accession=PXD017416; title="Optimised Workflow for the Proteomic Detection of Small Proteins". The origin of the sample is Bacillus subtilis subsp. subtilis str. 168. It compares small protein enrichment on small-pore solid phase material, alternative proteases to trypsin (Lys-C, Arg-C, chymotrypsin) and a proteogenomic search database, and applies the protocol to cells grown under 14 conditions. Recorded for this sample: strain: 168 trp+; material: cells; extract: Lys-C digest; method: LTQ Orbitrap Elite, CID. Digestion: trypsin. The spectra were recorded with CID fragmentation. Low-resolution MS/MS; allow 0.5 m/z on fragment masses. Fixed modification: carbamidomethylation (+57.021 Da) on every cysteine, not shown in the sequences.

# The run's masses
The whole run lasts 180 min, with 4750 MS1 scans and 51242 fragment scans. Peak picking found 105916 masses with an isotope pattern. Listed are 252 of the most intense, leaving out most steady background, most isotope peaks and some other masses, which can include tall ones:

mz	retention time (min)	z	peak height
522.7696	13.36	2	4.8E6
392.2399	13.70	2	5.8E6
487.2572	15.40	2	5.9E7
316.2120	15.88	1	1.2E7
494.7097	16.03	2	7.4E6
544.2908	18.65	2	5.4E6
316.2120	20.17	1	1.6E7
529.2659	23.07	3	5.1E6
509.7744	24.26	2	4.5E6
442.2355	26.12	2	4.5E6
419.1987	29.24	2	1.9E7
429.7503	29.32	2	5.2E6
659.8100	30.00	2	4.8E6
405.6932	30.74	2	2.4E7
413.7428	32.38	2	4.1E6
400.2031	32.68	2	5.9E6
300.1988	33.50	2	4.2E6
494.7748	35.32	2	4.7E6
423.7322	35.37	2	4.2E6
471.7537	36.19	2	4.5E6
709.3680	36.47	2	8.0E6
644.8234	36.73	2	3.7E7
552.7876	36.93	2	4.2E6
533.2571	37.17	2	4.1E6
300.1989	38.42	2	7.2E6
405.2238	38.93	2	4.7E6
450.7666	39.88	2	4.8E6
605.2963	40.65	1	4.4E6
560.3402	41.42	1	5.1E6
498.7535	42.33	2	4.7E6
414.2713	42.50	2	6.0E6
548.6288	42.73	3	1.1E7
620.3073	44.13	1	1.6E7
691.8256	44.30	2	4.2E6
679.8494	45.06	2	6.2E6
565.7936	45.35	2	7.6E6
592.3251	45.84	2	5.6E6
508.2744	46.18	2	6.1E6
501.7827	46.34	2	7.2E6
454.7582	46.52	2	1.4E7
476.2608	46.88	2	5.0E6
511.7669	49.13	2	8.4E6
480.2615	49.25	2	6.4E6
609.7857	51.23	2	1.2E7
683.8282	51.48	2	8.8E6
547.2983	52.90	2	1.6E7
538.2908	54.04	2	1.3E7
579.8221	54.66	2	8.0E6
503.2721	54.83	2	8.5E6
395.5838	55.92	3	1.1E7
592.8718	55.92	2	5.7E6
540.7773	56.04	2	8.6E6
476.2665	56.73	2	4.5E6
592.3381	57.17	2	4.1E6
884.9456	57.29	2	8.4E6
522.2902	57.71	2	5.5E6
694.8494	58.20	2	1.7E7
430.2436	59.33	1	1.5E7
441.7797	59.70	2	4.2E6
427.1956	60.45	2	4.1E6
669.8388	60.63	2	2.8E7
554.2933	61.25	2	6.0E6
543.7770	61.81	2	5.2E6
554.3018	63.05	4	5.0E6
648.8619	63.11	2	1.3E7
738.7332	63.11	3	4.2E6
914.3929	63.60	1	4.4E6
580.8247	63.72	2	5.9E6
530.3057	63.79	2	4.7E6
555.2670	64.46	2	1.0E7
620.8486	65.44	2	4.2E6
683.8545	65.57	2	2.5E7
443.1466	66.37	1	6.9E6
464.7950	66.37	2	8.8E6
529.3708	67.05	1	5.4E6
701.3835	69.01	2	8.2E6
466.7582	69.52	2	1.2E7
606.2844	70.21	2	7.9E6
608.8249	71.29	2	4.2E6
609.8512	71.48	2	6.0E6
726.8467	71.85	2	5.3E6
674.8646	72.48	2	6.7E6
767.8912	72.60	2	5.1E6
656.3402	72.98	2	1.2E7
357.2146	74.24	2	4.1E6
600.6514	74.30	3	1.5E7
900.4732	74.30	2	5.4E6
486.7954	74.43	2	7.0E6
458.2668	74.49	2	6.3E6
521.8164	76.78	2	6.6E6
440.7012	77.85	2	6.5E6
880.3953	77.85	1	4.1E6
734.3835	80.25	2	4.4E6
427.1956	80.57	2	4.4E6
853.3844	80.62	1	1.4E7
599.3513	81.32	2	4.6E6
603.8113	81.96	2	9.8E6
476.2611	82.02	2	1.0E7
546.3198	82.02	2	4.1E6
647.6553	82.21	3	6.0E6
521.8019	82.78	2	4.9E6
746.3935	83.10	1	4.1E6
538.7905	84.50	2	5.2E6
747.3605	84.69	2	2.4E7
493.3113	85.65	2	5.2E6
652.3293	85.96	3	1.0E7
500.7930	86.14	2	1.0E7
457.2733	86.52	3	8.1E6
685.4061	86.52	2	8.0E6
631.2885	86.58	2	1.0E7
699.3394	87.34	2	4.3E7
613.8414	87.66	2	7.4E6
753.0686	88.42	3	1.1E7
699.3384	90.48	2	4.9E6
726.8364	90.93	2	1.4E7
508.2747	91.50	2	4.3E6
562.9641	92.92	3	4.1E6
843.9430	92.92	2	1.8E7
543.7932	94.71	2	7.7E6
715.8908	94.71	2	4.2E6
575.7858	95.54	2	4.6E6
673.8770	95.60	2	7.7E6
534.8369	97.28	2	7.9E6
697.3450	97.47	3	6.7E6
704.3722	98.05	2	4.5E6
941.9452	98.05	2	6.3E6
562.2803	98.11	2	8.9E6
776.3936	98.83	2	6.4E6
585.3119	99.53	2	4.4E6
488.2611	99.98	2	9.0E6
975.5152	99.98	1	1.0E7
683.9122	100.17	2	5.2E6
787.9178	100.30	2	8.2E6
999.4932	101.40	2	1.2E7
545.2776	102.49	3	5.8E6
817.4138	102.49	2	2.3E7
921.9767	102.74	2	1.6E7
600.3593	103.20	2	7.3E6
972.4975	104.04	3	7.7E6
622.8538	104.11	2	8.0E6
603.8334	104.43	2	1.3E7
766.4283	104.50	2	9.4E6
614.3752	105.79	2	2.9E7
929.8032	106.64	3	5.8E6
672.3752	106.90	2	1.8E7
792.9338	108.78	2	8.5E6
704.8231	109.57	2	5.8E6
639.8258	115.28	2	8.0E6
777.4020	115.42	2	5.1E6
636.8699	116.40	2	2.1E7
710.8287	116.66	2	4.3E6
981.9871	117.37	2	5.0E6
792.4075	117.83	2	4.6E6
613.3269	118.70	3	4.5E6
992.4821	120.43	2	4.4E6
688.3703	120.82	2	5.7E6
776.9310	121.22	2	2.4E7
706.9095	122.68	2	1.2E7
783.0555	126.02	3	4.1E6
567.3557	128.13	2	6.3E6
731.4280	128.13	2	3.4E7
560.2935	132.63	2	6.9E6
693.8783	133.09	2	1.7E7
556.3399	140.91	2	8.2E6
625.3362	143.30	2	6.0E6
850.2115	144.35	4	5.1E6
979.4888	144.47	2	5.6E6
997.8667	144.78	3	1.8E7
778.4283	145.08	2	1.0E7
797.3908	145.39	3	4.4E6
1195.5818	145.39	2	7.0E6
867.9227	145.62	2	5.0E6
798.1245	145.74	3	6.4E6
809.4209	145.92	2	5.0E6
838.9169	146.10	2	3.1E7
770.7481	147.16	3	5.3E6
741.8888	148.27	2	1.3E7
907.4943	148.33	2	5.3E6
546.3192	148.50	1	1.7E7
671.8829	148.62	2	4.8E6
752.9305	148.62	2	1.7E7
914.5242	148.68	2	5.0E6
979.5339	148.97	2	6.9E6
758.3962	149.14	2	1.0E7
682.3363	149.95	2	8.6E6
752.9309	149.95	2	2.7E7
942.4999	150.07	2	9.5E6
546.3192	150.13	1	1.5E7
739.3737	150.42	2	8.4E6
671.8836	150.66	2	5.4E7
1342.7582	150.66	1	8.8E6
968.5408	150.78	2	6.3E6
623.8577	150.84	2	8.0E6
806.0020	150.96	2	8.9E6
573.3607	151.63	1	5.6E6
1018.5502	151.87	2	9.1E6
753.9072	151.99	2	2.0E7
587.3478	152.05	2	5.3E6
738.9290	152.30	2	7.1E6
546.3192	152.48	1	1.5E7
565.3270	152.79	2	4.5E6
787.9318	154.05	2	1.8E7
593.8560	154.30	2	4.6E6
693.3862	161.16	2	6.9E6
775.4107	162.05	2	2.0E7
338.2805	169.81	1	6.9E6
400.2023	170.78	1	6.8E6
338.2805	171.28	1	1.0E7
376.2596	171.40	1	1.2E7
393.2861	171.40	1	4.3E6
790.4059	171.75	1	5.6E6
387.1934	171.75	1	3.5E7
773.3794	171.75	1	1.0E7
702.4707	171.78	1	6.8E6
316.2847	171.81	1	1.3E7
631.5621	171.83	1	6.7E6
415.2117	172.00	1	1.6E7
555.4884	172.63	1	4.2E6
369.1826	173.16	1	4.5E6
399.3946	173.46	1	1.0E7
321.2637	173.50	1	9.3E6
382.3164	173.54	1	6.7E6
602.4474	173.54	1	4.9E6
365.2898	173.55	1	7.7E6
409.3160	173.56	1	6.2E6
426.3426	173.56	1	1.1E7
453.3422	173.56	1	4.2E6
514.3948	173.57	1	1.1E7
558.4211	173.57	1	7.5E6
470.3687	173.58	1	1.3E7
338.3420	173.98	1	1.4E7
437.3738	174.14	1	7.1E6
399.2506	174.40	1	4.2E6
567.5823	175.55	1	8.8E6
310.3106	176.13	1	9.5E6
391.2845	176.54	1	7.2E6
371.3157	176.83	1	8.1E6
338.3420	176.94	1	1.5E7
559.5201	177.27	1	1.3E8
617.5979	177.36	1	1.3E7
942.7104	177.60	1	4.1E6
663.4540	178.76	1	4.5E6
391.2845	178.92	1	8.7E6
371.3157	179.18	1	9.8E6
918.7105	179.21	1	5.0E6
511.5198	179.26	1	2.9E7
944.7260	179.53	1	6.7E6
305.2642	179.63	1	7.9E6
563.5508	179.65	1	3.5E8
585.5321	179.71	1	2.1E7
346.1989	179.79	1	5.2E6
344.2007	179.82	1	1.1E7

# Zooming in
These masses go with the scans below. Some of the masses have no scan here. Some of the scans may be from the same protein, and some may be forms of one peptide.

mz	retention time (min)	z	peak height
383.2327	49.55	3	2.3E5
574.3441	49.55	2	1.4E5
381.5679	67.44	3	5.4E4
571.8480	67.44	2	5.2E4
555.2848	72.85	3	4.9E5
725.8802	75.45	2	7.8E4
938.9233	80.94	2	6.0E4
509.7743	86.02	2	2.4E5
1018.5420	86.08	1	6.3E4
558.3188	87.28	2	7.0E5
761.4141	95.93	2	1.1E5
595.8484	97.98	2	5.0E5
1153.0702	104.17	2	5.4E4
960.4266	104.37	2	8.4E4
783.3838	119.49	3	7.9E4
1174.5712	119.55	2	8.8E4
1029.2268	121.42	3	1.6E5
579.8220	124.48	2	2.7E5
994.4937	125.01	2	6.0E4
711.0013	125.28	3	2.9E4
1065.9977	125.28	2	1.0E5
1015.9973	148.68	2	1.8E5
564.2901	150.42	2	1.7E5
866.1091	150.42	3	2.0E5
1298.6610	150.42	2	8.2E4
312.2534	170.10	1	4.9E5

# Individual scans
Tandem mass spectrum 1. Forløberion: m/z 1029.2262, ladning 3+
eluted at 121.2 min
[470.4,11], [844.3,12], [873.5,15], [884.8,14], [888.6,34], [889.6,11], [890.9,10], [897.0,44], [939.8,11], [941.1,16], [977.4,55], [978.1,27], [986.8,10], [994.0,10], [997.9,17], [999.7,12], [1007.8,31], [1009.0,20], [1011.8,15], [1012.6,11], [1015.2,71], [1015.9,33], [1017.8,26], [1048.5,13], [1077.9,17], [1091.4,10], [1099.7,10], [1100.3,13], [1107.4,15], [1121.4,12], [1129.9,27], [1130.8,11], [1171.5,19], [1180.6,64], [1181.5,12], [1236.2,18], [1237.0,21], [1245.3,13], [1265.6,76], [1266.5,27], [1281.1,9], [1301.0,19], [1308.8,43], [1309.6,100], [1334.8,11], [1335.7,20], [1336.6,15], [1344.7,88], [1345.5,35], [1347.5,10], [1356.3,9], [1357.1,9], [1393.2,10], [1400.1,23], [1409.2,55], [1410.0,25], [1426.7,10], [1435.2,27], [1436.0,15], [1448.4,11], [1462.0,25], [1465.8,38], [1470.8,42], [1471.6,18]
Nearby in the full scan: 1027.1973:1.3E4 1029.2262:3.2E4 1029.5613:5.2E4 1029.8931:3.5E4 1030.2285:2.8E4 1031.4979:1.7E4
Identified fragments: b4 470.4; y18++ 884.8; y10 888.6; y10 M+1 889.6; y28+++ 939.8; y19++ 941.1; y29+++ 977.4; b18++ 978.1; y20++ 997.9; y21++ 1048.5; b20++ 1099.7; y22++ 1129.9; y23++ 1180.6; y24++ 1237.0; y25++ 1265.6; y26++ 1308.8; y27++ 1344.7; y28++ 1409.2; b28++ 1435.2; y29++ 1465.8
Match: [Carbamyl]-ILEASGLTYTIIRPGGLRNEPGTGTVSAAK
Confidence: 0.75
Source protein: Uncharacterized sugar epimerase YhfK (yhfK, O07609), if the peptide is right

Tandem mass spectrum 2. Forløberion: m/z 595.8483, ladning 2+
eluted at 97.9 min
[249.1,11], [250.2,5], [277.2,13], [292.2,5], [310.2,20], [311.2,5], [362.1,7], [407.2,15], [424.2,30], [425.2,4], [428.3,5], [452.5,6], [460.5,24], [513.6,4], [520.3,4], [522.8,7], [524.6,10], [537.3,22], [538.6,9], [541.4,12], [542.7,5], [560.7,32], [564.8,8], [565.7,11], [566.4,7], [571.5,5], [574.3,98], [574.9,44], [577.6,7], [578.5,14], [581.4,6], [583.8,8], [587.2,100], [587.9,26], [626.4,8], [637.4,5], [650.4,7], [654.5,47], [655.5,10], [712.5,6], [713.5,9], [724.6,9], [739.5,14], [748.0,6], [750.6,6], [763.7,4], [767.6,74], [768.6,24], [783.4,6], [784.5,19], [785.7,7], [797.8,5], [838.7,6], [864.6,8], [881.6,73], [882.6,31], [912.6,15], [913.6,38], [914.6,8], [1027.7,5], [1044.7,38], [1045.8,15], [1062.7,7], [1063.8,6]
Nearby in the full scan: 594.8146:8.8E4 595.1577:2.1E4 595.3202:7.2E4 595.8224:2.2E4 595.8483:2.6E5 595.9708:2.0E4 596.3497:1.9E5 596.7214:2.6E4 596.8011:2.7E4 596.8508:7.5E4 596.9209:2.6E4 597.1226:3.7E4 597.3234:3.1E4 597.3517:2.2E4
Identified fragments: y2-H2O 292.2; y2 310.2; y3-NH3 407.2; y3 424.2; y3 M+1 425.2; b3 428.3; y7++ 460.5; y4-NH3 520.3; y4 537.3; b4 541.4; precursor-H2O++ 587.2; a5 626.4; b5-NH3 637.4; y5 650.4; b5 654.5; b5 M+1 655.5; a6 739.5; b6-NH3 750.6; y6 763.7; b6 767.6; b6 M+1 768.6; b7-NH3 864.6; b7 881.6; b7 M+1 882.6; b8-NH3 1027.7; b8 1044.7; b8 M+1 1045.8
Match: [Carbamyl]-VERLLINYK
Confidence: 0.85
Source protein: Uncharacterized N-acetyltransferase YlbP (ylbP, O34468)

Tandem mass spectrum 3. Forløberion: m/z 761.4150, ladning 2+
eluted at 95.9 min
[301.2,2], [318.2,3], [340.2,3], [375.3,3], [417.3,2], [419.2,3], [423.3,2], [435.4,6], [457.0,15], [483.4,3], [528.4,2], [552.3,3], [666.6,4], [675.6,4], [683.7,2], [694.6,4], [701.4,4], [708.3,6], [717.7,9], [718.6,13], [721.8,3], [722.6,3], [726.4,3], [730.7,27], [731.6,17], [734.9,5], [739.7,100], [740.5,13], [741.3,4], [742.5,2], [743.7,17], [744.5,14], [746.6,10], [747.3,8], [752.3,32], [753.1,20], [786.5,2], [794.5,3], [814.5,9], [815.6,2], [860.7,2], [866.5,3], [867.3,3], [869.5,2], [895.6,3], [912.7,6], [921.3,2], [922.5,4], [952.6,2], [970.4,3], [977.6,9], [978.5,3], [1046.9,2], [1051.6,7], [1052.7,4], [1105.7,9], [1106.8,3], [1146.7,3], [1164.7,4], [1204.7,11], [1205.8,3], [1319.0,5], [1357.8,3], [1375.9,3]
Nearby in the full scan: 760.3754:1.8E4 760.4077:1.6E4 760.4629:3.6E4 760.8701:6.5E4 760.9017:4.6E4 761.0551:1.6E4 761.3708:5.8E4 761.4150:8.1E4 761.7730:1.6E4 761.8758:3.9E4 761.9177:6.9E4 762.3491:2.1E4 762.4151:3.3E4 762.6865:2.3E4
Identified fragments: y3-NH3 301.2; y3 318.2; y4 417.3; b4 483.4; y5-NH3 528.4; b6 701.4; precursor-H2O++ 752.3; a7 786.5; b7 814.5; b7 M+1 815.6; b8 977.6; b8 M+1 978.5; b9 1105.7; b9 M+1 1106.8; b10 1204.7; b10 M+1 1205.8; b12-H2O 1357.8; b12 1375.9
Match: [Carbamyl]-LVARMSLYQVNGK
Confidence: 0.80
Source protein: Uncharacterized N-acetyltransferase YlbP (ylbP, O34468), if the peptide is right

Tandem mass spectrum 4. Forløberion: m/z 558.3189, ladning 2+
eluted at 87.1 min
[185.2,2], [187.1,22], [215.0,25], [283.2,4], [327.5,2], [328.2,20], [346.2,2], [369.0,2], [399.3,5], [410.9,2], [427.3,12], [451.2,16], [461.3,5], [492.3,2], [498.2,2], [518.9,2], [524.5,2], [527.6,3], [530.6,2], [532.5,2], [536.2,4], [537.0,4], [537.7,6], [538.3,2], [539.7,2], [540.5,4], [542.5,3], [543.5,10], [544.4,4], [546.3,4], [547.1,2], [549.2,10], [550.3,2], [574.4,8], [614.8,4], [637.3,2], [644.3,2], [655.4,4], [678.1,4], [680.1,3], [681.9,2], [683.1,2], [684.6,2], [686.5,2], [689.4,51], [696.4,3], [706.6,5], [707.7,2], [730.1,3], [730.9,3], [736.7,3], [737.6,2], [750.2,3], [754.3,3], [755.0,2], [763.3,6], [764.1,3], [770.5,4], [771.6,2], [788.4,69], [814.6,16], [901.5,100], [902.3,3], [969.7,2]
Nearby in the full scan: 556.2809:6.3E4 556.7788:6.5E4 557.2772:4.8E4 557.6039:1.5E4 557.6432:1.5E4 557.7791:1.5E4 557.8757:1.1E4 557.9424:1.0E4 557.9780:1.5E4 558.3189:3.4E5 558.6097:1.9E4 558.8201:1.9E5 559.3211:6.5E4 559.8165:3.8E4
Identified fragments: a2 187.1; b2 215.0; b3 328.2; y4 346.2; a4 399.3; b4 427.3; y9++ 451.2; y5 461.3; b5 542.5; precursor-H2O++ 549.2; y6 574.4; b6 655.4; y7 689.4; y8 788.4; y9 901.5; y9 M+1 902.3
Match: TLLVDLDGAAK
Confidence: 0.99
Source protein: Uncharacterized sugar epimerase YhfK (yhfK, O07609)

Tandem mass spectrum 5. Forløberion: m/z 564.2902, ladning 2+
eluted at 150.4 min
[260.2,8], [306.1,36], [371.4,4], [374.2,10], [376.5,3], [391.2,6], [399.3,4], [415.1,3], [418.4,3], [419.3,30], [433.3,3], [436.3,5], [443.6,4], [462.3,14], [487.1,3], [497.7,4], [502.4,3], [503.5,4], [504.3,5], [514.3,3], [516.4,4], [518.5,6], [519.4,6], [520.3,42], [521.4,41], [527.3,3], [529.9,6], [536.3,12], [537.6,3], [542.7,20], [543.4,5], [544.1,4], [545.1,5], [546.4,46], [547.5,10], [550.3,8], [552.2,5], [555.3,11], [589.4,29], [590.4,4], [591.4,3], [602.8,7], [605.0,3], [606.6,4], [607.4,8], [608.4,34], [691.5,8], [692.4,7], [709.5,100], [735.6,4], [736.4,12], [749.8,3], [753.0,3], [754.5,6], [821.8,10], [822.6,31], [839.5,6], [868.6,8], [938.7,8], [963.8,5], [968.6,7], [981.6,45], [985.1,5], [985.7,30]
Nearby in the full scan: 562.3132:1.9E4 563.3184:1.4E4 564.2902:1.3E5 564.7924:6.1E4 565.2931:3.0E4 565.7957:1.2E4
Identified fragments: y2 260.2; b2 306.1; y3 374.2; a3 391.2; b3 419.3; b4-H2O 502.4; y4-NH3 504.3; b4 520.3; y4 521.4; precursor-H2O++ 555.3; b5-H2O 589.4; b5 607.4; y5 608.4; y6-H2O 691.5; y6 709.5; b6-H2O 736.4; b6 754.5; y7 822.6; b7 868.6; y8-NH3 968.6; b8 981.6; y8 985.7
Match: [Carbamyl]-VYITSFNLQ
Confidence: 0.90
Source protein: Flagellar protein FliL (fliL, P23452)

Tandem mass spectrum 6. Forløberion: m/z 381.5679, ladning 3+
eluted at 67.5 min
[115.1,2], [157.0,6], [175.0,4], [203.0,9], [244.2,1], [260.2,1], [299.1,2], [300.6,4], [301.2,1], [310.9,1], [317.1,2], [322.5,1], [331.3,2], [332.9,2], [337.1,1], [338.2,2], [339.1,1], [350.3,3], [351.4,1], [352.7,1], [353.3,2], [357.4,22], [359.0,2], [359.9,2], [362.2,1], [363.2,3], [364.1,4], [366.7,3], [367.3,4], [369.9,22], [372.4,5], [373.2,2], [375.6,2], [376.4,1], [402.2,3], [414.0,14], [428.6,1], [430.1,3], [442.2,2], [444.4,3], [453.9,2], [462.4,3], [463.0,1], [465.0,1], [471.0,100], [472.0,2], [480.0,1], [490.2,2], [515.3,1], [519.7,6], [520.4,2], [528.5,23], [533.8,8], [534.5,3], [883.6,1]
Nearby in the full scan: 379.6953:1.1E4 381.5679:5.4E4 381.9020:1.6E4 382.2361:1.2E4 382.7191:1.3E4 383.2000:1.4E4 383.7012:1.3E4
Identified fragments: a2 175.0; b2 203.0; y5++ 300.6; b6++ 350.3; y6++ 357.4; precursor-H2O+++ 375.6; a4 402.2; y7++ 414.0; b4 430.1; b8++ 442.2; y4 444.4; y8++ 471.0; y9++ 528.5
Match: SDNIIRLAIK
Confidence: 0.99
Source protein: Flagellar protein FliL (fliL, P23452)

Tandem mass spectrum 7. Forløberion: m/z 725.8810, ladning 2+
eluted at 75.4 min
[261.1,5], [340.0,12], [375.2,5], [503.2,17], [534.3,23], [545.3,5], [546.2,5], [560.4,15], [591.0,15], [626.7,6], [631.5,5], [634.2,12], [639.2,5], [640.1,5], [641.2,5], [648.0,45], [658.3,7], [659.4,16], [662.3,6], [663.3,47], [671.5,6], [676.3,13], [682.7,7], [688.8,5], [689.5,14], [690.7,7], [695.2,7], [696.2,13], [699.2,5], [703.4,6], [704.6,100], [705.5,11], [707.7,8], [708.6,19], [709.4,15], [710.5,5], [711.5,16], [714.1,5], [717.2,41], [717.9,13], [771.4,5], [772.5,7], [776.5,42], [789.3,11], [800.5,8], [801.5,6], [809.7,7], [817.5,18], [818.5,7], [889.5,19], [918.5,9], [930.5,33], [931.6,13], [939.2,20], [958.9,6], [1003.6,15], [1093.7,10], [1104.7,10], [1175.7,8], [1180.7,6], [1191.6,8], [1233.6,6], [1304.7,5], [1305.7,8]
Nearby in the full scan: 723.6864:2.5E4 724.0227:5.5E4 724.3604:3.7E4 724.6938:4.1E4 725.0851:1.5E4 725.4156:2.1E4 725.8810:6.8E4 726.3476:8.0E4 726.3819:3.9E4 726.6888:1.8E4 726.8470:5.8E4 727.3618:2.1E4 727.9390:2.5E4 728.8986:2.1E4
Identified fragments: b3-H2O 340.0; y3 375.2; y4 or b4-H2O 503.2; y5 560.4; y10++ 591.0; b5 634.2; y11++ 648.0; y6 689.5; precursor-H2O++ 717.2; y7-NH3 800.5; y7 817.5; y7 M+1 818.5; y8 930.5; y8 M+1 931.6; y9 1093.7; b10 1175.7; y10 1180.7; b11 1304.7
Match: [Carbamyl]-INSYLQEGKVEK
Confidence: 0.90
Source protein: Flagellar protein FliL (fliL, P23452)

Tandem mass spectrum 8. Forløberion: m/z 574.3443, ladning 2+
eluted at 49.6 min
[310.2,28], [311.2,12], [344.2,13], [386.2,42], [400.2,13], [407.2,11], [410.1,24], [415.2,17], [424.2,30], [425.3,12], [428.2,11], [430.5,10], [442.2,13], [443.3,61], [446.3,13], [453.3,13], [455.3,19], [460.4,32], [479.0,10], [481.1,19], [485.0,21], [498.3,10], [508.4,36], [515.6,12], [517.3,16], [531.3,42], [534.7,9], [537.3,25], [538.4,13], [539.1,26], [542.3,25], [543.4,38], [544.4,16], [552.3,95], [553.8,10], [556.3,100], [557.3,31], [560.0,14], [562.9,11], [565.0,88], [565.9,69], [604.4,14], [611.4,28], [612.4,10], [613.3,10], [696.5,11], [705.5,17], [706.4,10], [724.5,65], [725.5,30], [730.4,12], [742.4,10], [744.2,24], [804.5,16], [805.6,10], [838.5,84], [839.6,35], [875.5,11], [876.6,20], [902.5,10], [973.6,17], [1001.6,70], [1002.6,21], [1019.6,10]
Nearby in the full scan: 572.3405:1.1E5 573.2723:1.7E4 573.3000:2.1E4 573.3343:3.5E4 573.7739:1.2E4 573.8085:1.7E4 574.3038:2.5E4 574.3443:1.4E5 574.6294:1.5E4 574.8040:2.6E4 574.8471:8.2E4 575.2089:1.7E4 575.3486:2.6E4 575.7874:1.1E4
Against scan 2, this peptide measures about 43.01 Da lighter. Recurring here: scan 2's y2, y3, y4 and y7++. Shifted by that mass: that scan's b4 to 498.3, b5 to 611.4, b6 to 724.5, b7 to 838.5, b8 to 1001.6.
Identified fragments: y2 310.2; y3-NH3 407.2; y3 424.2; y3 M+1 425.3; y7++ 460.4; b4 498.3; y4 537.3; precursor-H2O++ 565.0; b5 611.4; b5 M+1 612.4; b6 724.5; b6 M+1 725.5; b7 838.5; b7 M+1 839.6; y7-NH3 902.5; b8 1001.6; b8 M+1 1002.6
Match: VERLLINYK
Confidence: 0.99
Source protein: Uncharacterized N-acetyltransferase YlbP (ylbP, O34468)

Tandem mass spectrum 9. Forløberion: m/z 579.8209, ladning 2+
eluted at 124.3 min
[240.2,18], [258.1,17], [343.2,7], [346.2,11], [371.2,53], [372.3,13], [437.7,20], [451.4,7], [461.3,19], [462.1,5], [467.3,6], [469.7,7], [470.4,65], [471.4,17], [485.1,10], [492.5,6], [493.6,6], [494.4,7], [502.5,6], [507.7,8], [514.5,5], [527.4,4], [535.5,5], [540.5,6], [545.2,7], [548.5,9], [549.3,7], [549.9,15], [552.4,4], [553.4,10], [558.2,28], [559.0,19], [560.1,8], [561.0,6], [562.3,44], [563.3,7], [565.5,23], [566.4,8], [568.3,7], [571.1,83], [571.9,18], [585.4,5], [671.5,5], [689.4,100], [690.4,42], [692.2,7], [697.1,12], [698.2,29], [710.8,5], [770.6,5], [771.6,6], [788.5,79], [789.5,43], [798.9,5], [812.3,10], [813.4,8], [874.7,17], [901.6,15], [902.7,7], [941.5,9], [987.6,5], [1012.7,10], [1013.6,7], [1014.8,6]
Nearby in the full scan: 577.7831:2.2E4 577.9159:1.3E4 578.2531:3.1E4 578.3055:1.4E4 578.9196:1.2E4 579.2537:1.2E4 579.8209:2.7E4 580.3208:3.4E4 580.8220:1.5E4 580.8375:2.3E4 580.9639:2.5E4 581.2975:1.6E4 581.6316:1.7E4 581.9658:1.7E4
Compared with scan 4, the neutral mass is about 43.00 Da heavier. Shared peaks include scan 4's y4, y5, y7, y8, y9 and y9++. Shifted by that mass: that scan's b2 to 258.1, b3 to 371.2, b4 to 470.4, b5 to 585.4, b6 to 698.2.
Identified fragments: b2-H2O 240.2; b2 258.1; a3 343.2; y4 346.2; b3 371.2; b3 M+1 372.3; y9++ 451.4; y5 461.3; b4 470.4; b4 M+1 471.4; precursor-H2O++ 571.1; b5 585.4; y7-H2O 671.5; y7 689.4; y7 M+1 690.4; b6 698.2; y8-H2O 770.6; y8 788.5; y8 M+1 789.5; y9 901.6; y9 M+1 902.7; b9 941.5; b10 1012.7; b10 M+1 1013.6
Match: [Carbamyl]-TLLVDLDGAAK
Confidence: 0.85
Source protein: Uncharacterized sugar epimerase YhfK (yhfK, O07609)

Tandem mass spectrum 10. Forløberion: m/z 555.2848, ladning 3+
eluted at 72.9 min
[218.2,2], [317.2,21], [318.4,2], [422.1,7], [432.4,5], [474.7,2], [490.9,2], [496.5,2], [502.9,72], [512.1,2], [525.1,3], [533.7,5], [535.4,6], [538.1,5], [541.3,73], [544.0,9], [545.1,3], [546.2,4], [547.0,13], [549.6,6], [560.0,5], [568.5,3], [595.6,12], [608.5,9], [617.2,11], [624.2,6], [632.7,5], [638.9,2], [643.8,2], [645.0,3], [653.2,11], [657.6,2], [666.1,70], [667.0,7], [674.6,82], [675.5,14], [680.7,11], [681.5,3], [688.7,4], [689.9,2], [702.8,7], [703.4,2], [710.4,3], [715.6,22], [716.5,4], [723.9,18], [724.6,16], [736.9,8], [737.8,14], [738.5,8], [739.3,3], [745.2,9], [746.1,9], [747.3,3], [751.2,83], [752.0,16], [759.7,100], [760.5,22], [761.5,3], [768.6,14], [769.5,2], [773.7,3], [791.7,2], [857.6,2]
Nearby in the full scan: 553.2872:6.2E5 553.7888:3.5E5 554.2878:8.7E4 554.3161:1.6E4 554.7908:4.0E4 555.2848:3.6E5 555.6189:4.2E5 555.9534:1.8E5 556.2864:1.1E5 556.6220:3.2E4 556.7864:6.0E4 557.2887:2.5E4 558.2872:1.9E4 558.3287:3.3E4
Identified fragments: y2 218.2; y3 317.2; y13+++ 502.9; y5 547.0; b10++ 617.2; b11++ 674.6; y6 703.4; b12++ 723.9; b13++ 759.7
Match: [Carbamyl]-DLERGFISRDDVAK
Confidence: 0.65
Source protein: Uncharacterized sugar epimerase YhfK (yhfK, O07609), if the peptide is right

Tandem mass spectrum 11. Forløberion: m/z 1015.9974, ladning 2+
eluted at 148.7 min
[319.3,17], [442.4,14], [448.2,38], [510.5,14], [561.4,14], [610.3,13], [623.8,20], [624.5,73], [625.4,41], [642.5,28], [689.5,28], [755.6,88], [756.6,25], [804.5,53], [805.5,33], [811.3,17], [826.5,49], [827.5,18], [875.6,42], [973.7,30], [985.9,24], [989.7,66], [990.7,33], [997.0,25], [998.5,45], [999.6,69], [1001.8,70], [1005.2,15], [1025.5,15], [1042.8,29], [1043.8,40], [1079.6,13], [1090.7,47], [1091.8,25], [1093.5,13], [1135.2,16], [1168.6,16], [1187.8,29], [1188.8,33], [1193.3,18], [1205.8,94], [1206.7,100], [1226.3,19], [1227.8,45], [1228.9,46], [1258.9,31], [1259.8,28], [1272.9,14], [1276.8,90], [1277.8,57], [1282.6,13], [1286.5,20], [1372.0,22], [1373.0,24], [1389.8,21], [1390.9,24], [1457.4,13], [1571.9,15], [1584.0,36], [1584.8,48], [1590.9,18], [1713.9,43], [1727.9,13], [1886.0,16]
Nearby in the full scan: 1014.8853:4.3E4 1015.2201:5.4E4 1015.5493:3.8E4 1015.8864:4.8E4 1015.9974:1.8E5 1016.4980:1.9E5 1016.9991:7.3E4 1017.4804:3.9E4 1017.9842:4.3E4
Identified fragments: y3 319.3; b4 442.4; y4 448.2; y5 561.4; b6-H2O 624.5; b6 642.5; y6 689.5; b7 755.6; b7 M+1 756.6; y7 804.5; y7 M+1 805.5; b8 826.5; b8 M+1 827.5; y8 875.6; y9 989.7; y9 M+1 990.7; b10 1042.8; y10 1090.7; y10 M+1 1091.8; y11 1205.8; b12 1227.8; y12 1276.8; y12 M+1 1277.8; y13 1389.8; y15-H2O 1571.9; b15 1584.0
Match: [Carbamyl]-DAVISLLADTNADQIEGDK
Confidence: 0.75
Source protein: Flagellar protein FliL (fliL, P23452), if the peptide is right

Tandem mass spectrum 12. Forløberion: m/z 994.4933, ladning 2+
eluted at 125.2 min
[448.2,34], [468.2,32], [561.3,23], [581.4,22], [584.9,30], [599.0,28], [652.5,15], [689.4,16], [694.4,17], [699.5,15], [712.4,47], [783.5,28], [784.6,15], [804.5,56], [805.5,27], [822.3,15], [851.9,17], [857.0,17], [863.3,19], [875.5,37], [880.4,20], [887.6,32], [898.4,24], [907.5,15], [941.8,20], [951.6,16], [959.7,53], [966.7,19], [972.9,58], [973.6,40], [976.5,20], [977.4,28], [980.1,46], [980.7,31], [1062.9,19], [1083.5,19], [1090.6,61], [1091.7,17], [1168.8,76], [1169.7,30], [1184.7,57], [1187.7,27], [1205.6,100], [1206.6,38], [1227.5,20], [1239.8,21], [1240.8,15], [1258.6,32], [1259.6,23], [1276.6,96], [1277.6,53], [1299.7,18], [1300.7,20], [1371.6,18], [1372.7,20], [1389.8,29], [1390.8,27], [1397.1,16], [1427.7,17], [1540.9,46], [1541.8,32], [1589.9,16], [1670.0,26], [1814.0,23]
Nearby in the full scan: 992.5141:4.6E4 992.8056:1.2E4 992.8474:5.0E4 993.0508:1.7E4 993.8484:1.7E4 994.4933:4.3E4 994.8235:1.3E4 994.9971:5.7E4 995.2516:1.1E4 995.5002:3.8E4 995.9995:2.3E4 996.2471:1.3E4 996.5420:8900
Identified fragments: y4 448.2; y5 561.3; b6-H2O 581.4; y6 689.4; b7-H2O 694.4; b7 712.4; b8 783.5; b8 M+1 784.6; y7 804.5; y7 M+1 805.5; y16++ 851.9; y8 875.5; y10 1090.6; y10 M+1 1091.7; b12 1184.7; y11 1205.6; y11 M+1 1206.6; y12 1276.6; y12 M+1 1277.6; b13 1299.7; y13-H2O 1371.6; y13-NH3 1372.7; y13 1389.8; y13 M+1 1390.8; b14 1427.7; b15 1540.9; b15 M+1 1541.8; y15 1589.9; b16 1670.0; a18 1814.0
Match: DAVISLLADTNADQIEGDK
Confidence: 0.99
Source protein: Flagellar protein FliL (fliL, P23452)

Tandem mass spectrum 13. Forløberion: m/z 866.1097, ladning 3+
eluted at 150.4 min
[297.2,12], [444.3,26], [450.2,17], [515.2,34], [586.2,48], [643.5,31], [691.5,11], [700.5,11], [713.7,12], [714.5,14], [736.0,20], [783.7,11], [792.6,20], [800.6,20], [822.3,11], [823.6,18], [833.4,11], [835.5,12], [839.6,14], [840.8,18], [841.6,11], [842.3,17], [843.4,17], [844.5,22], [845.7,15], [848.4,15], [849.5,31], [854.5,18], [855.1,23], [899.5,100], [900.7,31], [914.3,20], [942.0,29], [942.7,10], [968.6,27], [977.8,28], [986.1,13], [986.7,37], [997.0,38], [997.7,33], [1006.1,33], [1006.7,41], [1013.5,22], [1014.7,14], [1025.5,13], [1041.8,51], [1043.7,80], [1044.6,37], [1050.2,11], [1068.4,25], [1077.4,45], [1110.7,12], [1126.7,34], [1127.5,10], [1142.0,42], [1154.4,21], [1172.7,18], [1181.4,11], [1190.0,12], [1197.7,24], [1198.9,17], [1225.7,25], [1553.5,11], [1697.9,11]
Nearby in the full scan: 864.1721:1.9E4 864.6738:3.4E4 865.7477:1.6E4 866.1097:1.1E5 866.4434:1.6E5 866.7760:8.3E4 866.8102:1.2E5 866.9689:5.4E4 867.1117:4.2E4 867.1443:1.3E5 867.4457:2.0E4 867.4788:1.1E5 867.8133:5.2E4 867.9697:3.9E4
Identified fragments: b3-H2O 297.2; b4 444.3; y9++ 450.2; b5 515.2; b6 586.2; y13++ or b7 643.5; y14-H2O++ 691.5; y14++ 700.5; b8 714.5; y15++ 736.0; y16-H2O++ 783.7; y16++ 792.6; y17++ 842.3; b9 843.4; b18++ 849.5; y9 899.5; y9 M+1 900.7; b10 914.3; y19++ 942.0; y10-H2O or y20-H2O++ 968.6; y20++ 977.8; y10 986.7; y21++ 1006.1; b11 1013.5; b11 M+1 1014.7; y22++ 1041.8; y11 1043.7; y11 M+1 1044.6; y23++ 1077.4; b12 1126.7; b12 M+1 1127.5; y24++ 1142.0; y12 1172.7; b25-H2O++ 1181.4; b13 1197.7; b13 M+1 1198.9; b26++ 1225.7; b18 1697.9
Match: [Carbamyl]-ASLEAAGAEAVLANLEGSPEEIAAAAK
Confidence: 0.90
Source protein: Uncharacterized sugar epimerase YhfK (yhfK, O07609)

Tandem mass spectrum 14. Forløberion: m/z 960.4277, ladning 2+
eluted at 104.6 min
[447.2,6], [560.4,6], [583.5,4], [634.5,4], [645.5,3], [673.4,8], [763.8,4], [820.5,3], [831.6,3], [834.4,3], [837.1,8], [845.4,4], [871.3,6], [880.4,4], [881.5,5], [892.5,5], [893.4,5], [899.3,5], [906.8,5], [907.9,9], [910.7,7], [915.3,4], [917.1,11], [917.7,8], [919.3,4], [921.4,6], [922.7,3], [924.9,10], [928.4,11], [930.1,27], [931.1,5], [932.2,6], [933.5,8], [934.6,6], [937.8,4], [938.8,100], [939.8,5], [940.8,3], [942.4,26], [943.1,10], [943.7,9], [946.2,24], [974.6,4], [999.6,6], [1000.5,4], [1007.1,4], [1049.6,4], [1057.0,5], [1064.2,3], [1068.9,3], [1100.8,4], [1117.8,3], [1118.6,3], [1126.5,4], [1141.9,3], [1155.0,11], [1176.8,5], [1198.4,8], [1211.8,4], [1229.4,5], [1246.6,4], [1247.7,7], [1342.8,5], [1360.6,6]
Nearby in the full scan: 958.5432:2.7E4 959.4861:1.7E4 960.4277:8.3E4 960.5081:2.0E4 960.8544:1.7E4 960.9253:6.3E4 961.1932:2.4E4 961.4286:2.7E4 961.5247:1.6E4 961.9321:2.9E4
Identified fragments: b4 447.2; b5 560.4; y5 583.5; b6 673.4; b7 820.5; b8 921.4; y10 928.4; b9-H2O 974.6; y11 999.6; y11 M+1 1000.5; b10 1049.6; y13 1247.7; y14 1360.6
Match: [Carbamyl]-GCDAIIFTAGSGGSTGYDK
Confidence: 0.90
Source protein: Uncharacterized sugar epimerase YhfK (yhfK, O07609)

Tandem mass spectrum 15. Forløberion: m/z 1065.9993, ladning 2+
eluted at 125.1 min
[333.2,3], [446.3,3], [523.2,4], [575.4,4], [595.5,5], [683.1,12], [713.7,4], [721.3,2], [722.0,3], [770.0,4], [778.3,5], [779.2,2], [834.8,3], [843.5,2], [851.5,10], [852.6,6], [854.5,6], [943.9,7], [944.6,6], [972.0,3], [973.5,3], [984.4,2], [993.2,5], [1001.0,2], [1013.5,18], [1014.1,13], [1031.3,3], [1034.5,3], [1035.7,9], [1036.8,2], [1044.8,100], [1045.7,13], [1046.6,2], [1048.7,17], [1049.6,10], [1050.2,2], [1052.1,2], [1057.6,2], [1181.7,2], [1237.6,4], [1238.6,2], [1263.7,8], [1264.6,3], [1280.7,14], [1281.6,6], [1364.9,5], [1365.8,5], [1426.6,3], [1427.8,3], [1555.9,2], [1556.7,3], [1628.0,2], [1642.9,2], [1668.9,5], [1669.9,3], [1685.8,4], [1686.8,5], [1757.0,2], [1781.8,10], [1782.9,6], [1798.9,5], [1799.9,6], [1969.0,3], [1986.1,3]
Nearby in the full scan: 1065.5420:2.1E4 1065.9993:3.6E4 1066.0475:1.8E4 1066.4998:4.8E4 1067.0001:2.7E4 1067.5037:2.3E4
Identified fragments: y2 333.2; y3 446.3; y4 575.4; y10++ 683.1; y6 851.5; y6 M+1 852.6; y14++ 943.9; y15++ 1001.0; b10-NH3 1263.7; b10-NH3 M+1 1264.6; b10 1280.7; b10 M+1 1281.6; y10 1364.9; y10 M+1 1365.8; b11-NH3 1426.6; b12 1556.7; b13-NH3 1668.9; b13-NH3 M+1 1669.9; b13 1685.8; b13 M+1 1686.8; b14-NH3 1781.8; b14-NH3 M+1 1782.9; b14 1798.9; b14 M+1 1799.9
Match: [Carbamyl]-SNPYFDNRQDYLELWK
Confidence: 0.85
Source protein: Uncharacterized N-acetyltransferase YlbP (ylbP, O34468)

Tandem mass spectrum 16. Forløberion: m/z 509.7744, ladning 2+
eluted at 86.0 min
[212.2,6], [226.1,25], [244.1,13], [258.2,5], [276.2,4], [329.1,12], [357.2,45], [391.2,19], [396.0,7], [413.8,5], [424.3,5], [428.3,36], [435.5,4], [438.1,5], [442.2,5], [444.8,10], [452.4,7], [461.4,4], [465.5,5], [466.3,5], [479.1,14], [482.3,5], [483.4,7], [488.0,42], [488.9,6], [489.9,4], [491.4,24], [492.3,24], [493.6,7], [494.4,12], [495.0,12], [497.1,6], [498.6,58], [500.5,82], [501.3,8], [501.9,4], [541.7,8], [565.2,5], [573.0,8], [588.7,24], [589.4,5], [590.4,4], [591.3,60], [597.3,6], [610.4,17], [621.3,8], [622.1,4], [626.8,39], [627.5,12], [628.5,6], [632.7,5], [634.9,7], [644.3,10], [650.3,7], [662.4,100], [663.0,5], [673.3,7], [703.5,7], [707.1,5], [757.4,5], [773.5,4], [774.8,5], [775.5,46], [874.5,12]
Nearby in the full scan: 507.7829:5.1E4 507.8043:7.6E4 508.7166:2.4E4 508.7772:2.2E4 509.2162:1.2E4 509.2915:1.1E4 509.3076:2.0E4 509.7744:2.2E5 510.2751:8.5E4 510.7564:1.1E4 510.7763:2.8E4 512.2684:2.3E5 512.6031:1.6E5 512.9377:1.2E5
Identified fragments: b2-H2O 226.1; b2 244.1; y2 276.2; a3 329.1; b3 357.2; y3 391.2; b4 428.3; precursor-H2O++ 500.5; y5 591.3; b6-H2O 610.4; y6-H2O 644.3; y6 662.4; y7-H2O 757.4; y7 775.5; y8 874.5
Match: [Carbamyl]-TVIASLDEK
Confidence: 0.85
Source protein: Uncharacterized sugar epimerase YhfK (yhfK, O07609)

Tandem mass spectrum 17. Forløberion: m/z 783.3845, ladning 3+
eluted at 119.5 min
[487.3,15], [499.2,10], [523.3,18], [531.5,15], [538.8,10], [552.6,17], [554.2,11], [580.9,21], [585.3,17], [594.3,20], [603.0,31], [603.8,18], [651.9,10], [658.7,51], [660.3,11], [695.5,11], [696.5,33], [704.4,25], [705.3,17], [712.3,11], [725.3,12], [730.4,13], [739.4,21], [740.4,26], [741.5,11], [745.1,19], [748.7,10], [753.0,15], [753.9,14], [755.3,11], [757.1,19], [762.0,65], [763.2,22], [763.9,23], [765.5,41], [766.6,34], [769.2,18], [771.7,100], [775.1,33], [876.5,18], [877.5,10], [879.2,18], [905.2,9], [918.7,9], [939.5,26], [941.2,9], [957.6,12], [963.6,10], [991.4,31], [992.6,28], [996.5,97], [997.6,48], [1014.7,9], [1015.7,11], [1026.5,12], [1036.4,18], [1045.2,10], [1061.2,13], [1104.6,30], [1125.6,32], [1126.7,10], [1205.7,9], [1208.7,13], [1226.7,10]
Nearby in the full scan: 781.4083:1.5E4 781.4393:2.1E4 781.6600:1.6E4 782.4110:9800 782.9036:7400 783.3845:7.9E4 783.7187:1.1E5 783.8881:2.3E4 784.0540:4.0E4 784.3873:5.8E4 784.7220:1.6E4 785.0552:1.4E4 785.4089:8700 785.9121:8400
Identified fragments: y5 531.5; b12++ 696.5; b7 876.5; b7 M+1 877.5; y9 957.6; b8 991.4; y10 1014.7; b19++ 1045.2; b9 1104.6; b10 1205.7
Match: [Carbamyl]-NTENRAFDLTEGDTPIAEALK
Confidence: 0.75
Source protein: Uncharacterized sugar epimerase YhfK (yhfK, O07609), if the peptide is right

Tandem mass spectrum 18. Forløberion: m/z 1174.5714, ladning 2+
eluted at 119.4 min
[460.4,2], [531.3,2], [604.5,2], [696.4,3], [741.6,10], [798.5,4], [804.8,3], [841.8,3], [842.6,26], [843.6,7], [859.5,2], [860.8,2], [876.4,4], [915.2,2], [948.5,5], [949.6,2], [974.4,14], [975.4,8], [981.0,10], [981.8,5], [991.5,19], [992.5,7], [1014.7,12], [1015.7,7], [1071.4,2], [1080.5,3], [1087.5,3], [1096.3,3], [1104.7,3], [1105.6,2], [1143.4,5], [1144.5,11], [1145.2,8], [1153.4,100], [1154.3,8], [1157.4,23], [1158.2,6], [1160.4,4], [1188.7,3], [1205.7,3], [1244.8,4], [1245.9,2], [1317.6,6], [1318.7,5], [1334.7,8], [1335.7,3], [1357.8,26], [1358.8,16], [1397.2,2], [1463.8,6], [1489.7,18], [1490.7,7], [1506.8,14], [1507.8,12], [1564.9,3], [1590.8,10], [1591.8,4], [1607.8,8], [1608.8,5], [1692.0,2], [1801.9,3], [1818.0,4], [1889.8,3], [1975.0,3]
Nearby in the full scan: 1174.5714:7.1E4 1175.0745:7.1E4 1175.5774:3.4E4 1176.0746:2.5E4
Identified fragments: y4 460.4; y5 531.3; b12++ 696.4; y7 741.6; y8 842.6; y8 M+1 843.6; b7-NH3 859.5; b7 876.4; b8-NH3 974.4; b8-NH3 M+1 975.4; y18++ 981.0; b8 991.5; b8 M+1 992.5; y10 1014.7; y10 M+1 1015.7; b9-NH3 1087.5; y20++ 1096.3; b9 1104.7; b9 M+1 1105.6; b10-NH3 1188.7; b10 1205.7; y12 1244.8; y12 M+1 1245.9; b11-NH3 1317.6; b11-NH3 M+1 1318.7; b11 1334.7; b11 M+1 1335.7; y13 1357.8; y13 M+1 1358.8; b13-NH3 1489.7; b13-NH3 M+1 1490.7; b13 1506.8; b13 M+1 1507.8; b14-NH3 1590.8; b14-NH3 M+1 1591.8; b14 1607.8; b14 M+1 1608.8; b16 1818.0
Match: [Carbamyl]-NTENRAFDLTEGDTPIAEALK
Confidence: 0.80
Source protein: Uncharacterized sugar epimerase YhfK (yhfK, O07609), if the peptide is right

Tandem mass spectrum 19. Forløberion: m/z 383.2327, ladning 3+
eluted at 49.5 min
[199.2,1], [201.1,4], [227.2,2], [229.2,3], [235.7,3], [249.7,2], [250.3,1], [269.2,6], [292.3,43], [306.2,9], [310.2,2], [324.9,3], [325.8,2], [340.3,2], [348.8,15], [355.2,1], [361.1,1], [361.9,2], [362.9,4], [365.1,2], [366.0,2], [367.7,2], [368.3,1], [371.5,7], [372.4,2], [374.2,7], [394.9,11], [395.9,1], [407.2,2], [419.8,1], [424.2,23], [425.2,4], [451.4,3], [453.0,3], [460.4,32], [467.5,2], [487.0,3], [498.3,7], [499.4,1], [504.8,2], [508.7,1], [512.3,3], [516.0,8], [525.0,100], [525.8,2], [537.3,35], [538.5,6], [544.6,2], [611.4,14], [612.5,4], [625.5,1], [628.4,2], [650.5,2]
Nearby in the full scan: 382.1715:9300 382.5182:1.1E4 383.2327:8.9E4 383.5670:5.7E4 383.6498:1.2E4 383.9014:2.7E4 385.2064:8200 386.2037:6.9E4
Same neutral mass as scan 8, at another charge and at about the same time. Shared peaks include that scan's b4, b5, y2, y3, y4 and y7++.
Identified fragments: a2 201.1; b2 229.2; y4++ 269.2; y2-H2O 292.3; b5++ 306.2; y2 310.2; b6++ 362.9; y3 424.2; y3 M+1 425.2; y7++ 460.4; b4 498.3; b4 M+1 499.4; y8-H2O++ 516.0; y8++ 525.0; y4 537.3; y4 M+1 538.5; b5 611.4; b5 M+1 612.5
Match: VERLLINYK
Confidence: 0.99
Source protein: Uncharacterized N-acetyltransferase YlbP (ylbP, O34468)

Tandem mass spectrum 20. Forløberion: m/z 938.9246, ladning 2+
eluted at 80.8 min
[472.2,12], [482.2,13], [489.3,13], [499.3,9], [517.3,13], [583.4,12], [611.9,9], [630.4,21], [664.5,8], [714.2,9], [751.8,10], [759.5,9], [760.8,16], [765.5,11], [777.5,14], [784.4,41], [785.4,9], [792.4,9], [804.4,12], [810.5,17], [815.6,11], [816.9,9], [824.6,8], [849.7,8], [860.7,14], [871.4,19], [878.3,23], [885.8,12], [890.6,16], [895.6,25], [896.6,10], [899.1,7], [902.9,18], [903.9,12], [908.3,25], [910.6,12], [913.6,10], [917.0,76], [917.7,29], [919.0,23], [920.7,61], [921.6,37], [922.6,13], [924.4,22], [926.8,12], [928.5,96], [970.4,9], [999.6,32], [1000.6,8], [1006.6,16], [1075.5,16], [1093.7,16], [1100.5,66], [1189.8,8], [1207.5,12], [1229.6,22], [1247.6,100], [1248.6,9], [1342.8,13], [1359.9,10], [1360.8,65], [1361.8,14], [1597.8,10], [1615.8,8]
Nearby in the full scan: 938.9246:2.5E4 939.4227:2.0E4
Compared with scan 14, the neutral mass is about 43.01 Da lighter. The peaks in common include that scan's y5, y10, y11, y13 and y14. Shifted by that mass: scan 14's b5 to 517.3, b6 to 630.4, b7 to 777.5, b10 to 1006.6.
Identified fragments: y4 482.2; a5 489.3; b5-H2O 499.3; b5 517.3; y5 583.4; b6 630.4; b7-H2O 759.5; b7 777.5; y8 784.4; y8 M+1 785.4; y9 871.4; y10 928.5; y11 999.6; y11 M+1 1000.6; b10 1006.6; b11-H2O 1075.5; b11 1093.7; y12 1100.5; b13-H2O 1189.8; b13 1207.5; y13-H2O 1229.6; y13 1247.6; y13 M+1 1248.6; y14 1360.8; y14 M+1 1361.8; b17-H2O 1597.8; b17 1615.8
Match: GCDAIIFTAGSGGSTGYDK
Confidence: 0.99
Source protein: Uncharacterized sugar epimerase YhfK (yhfK, O07609)

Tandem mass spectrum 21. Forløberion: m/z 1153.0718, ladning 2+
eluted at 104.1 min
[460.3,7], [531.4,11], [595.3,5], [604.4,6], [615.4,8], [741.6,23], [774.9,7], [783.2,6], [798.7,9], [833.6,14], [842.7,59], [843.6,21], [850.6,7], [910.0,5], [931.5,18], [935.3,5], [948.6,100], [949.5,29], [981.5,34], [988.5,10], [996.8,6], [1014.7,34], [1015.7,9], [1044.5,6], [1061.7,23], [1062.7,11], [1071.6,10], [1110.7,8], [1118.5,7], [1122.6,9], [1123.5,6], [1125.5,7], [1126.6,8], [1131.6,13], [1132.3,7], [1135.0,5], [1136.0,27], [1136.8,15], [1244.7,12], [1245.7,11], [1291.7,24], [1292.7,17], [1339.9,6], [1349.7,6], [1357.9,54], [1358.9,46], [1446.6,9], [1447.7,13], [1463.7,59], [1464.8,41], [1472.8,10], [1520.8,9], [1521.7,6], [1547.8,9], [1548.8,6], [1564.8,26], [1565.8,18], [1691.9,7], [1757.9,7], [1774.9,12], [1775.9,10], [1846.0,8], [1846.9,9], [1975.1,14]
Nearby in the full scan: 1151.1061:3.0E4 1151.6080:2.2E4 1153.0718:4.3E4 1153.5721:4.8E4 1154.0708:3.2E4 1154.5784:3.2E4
Identified fragments: y4 460.3; y5 531.4; b5 615.4; y7 741.6; b14++ 783.2; b7 833.6; y8 842.7; y8 M+1 843.6; b8-NH3 931.5; b8 948.6; b8 M+1 949.5; y10-H2O 996.8; y10 1014.7; y10 M+1 1015.7; b9-NH3 1044.5; b9 1061.7; b9 M+1 1062.7; y11-NH3 1126.6; y12 1244.7; y12 M+1 1245.7; b11 1291.7; b11 M+1 1292.7; y13-H2O 1339.9; y13 1357.9; y13 M+1 1358.9; b13 1463.7; b13 M+1 1464.8; y14 1472.8; b14-NH3 1547.8; b14-NH3 M+1 1548.8; b14 1564.8; b14 M+1 1565.8; b16-NH3 1757.9; b16 1774.9; b16 M+1 1775.9; b17 1846.0; b17 M+1 1846.9; b18 1975.1
Match: NTENRAFDLTEGDTPIAEALK
Confidence: 0.99
Source protein: Uncharacterized sugar epimerase YhfK (yhfK, O07609)

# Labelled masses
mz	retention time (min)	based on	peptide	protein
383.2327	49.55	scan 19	VERLLINYK	ylbP
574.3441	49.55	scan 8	VERLLINYK	ylbP
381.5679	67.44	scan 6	SDNIIRLAIK	fliL
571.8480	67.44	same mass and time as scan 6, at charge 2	SDNIIRLAIK	fliL
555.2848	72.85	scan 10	[Carbamyl]-DLERGFISRDDVAK (uncertain)	yhfK, if the peptide is right
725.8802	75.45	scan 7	[Carbamyl]-INSYLQEGKVEK	fliL
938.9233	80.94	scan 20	GCDAIIFTAGSGGSTGYDK	yhfK
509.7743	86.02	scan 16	[Carbamyl]-TVIASLDEK	yhfK
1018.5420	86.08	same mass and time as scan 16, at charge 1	[Carbamyl]-TVIASLDEK	yhfK
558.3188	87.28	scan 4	TLLVDLDGAAK	yhfK
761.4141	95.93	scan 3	[Carbamyl]-LVARMSLYQVNGK (uncertain)	ylbP, if the peptide is right
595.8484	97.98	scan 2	[Carbamyl]-VERLLINYK	ylbP
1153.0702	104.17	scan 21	NTENRAFDLTEGDTPIAEALK	yhfK
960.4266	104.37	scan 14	[Carbamyl]-GCDAIIFTAGSGGSTGYDK	yhfK
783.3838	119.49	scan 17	[Carbamyl]-NTENRAFDLTEGDTPIAEALK (uncertain)	yhfK, if the peptide is right
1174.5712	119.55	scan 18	[Carbamyl]-NTENRAFDLTEGDTPIAEALK (uncertain)	yhfK, if the peptide is right
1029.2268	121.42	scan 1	[Carbamyl]-ILEASGLTYTIIRPGGLRNEPGTGTVSAAK (uncertain)	yhfK, if the peptide is right
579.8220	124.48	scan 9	[Carbamyl]-TLLVDLDGAAK	yhfK
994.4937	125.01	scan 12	DAVISLLADTNADQIEGDK	fliL
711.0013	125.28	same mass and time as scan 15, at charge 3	[Carbamyl]-SNPYFDNRQDYLELWK	ylbP
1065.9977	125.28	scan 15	[Carbamyl]-SNPYFDNRQDYLELWK	ylbP
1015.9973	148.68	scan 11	[Carbamyl]-DAVISLLADTNADQIEGDK (uncertain)	fliL, if the peptide is right
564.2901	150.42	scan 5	[Carbamyl]-VYITSFNLQ	fliL
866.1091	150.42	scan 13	[Carbamyl]-ASLEAAGAEAVLANLEGSPEEIAAAAK	yhfK
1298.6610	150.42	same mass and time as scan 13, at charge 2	[Carbamyl]-ASLEAAGAEAVLANLEGSPEEIAAAAK	yhfK
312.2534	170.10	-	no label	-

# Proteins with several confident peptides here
- Scans 2, 8, 15 and 19: 2 peptides of Uncharacterized N-acetyltransferase YlbP (ylbP, O34468). These scans cover residues 4-12 and 69-84 of its 160 residues. Scan 3 may belong here too.
- Scans 4, 9, 13, 14, 16, 20 and 21: 5 peptides of Uncharacterized sugar epimerase YhfK (yhfK, O07609). These scans cover residues 39-95 and 183-212 of its 214 residues. Scans 1, 10, 17 and 18 may belong here too.
- Scans 5, 6, 7 and 12: 4 peptides of Flagellar protein FliL (fliL, P23452). These scans cover residues 59-68, 89-107 and 120-140 of its 140 residues. Scan 11 may belong here too.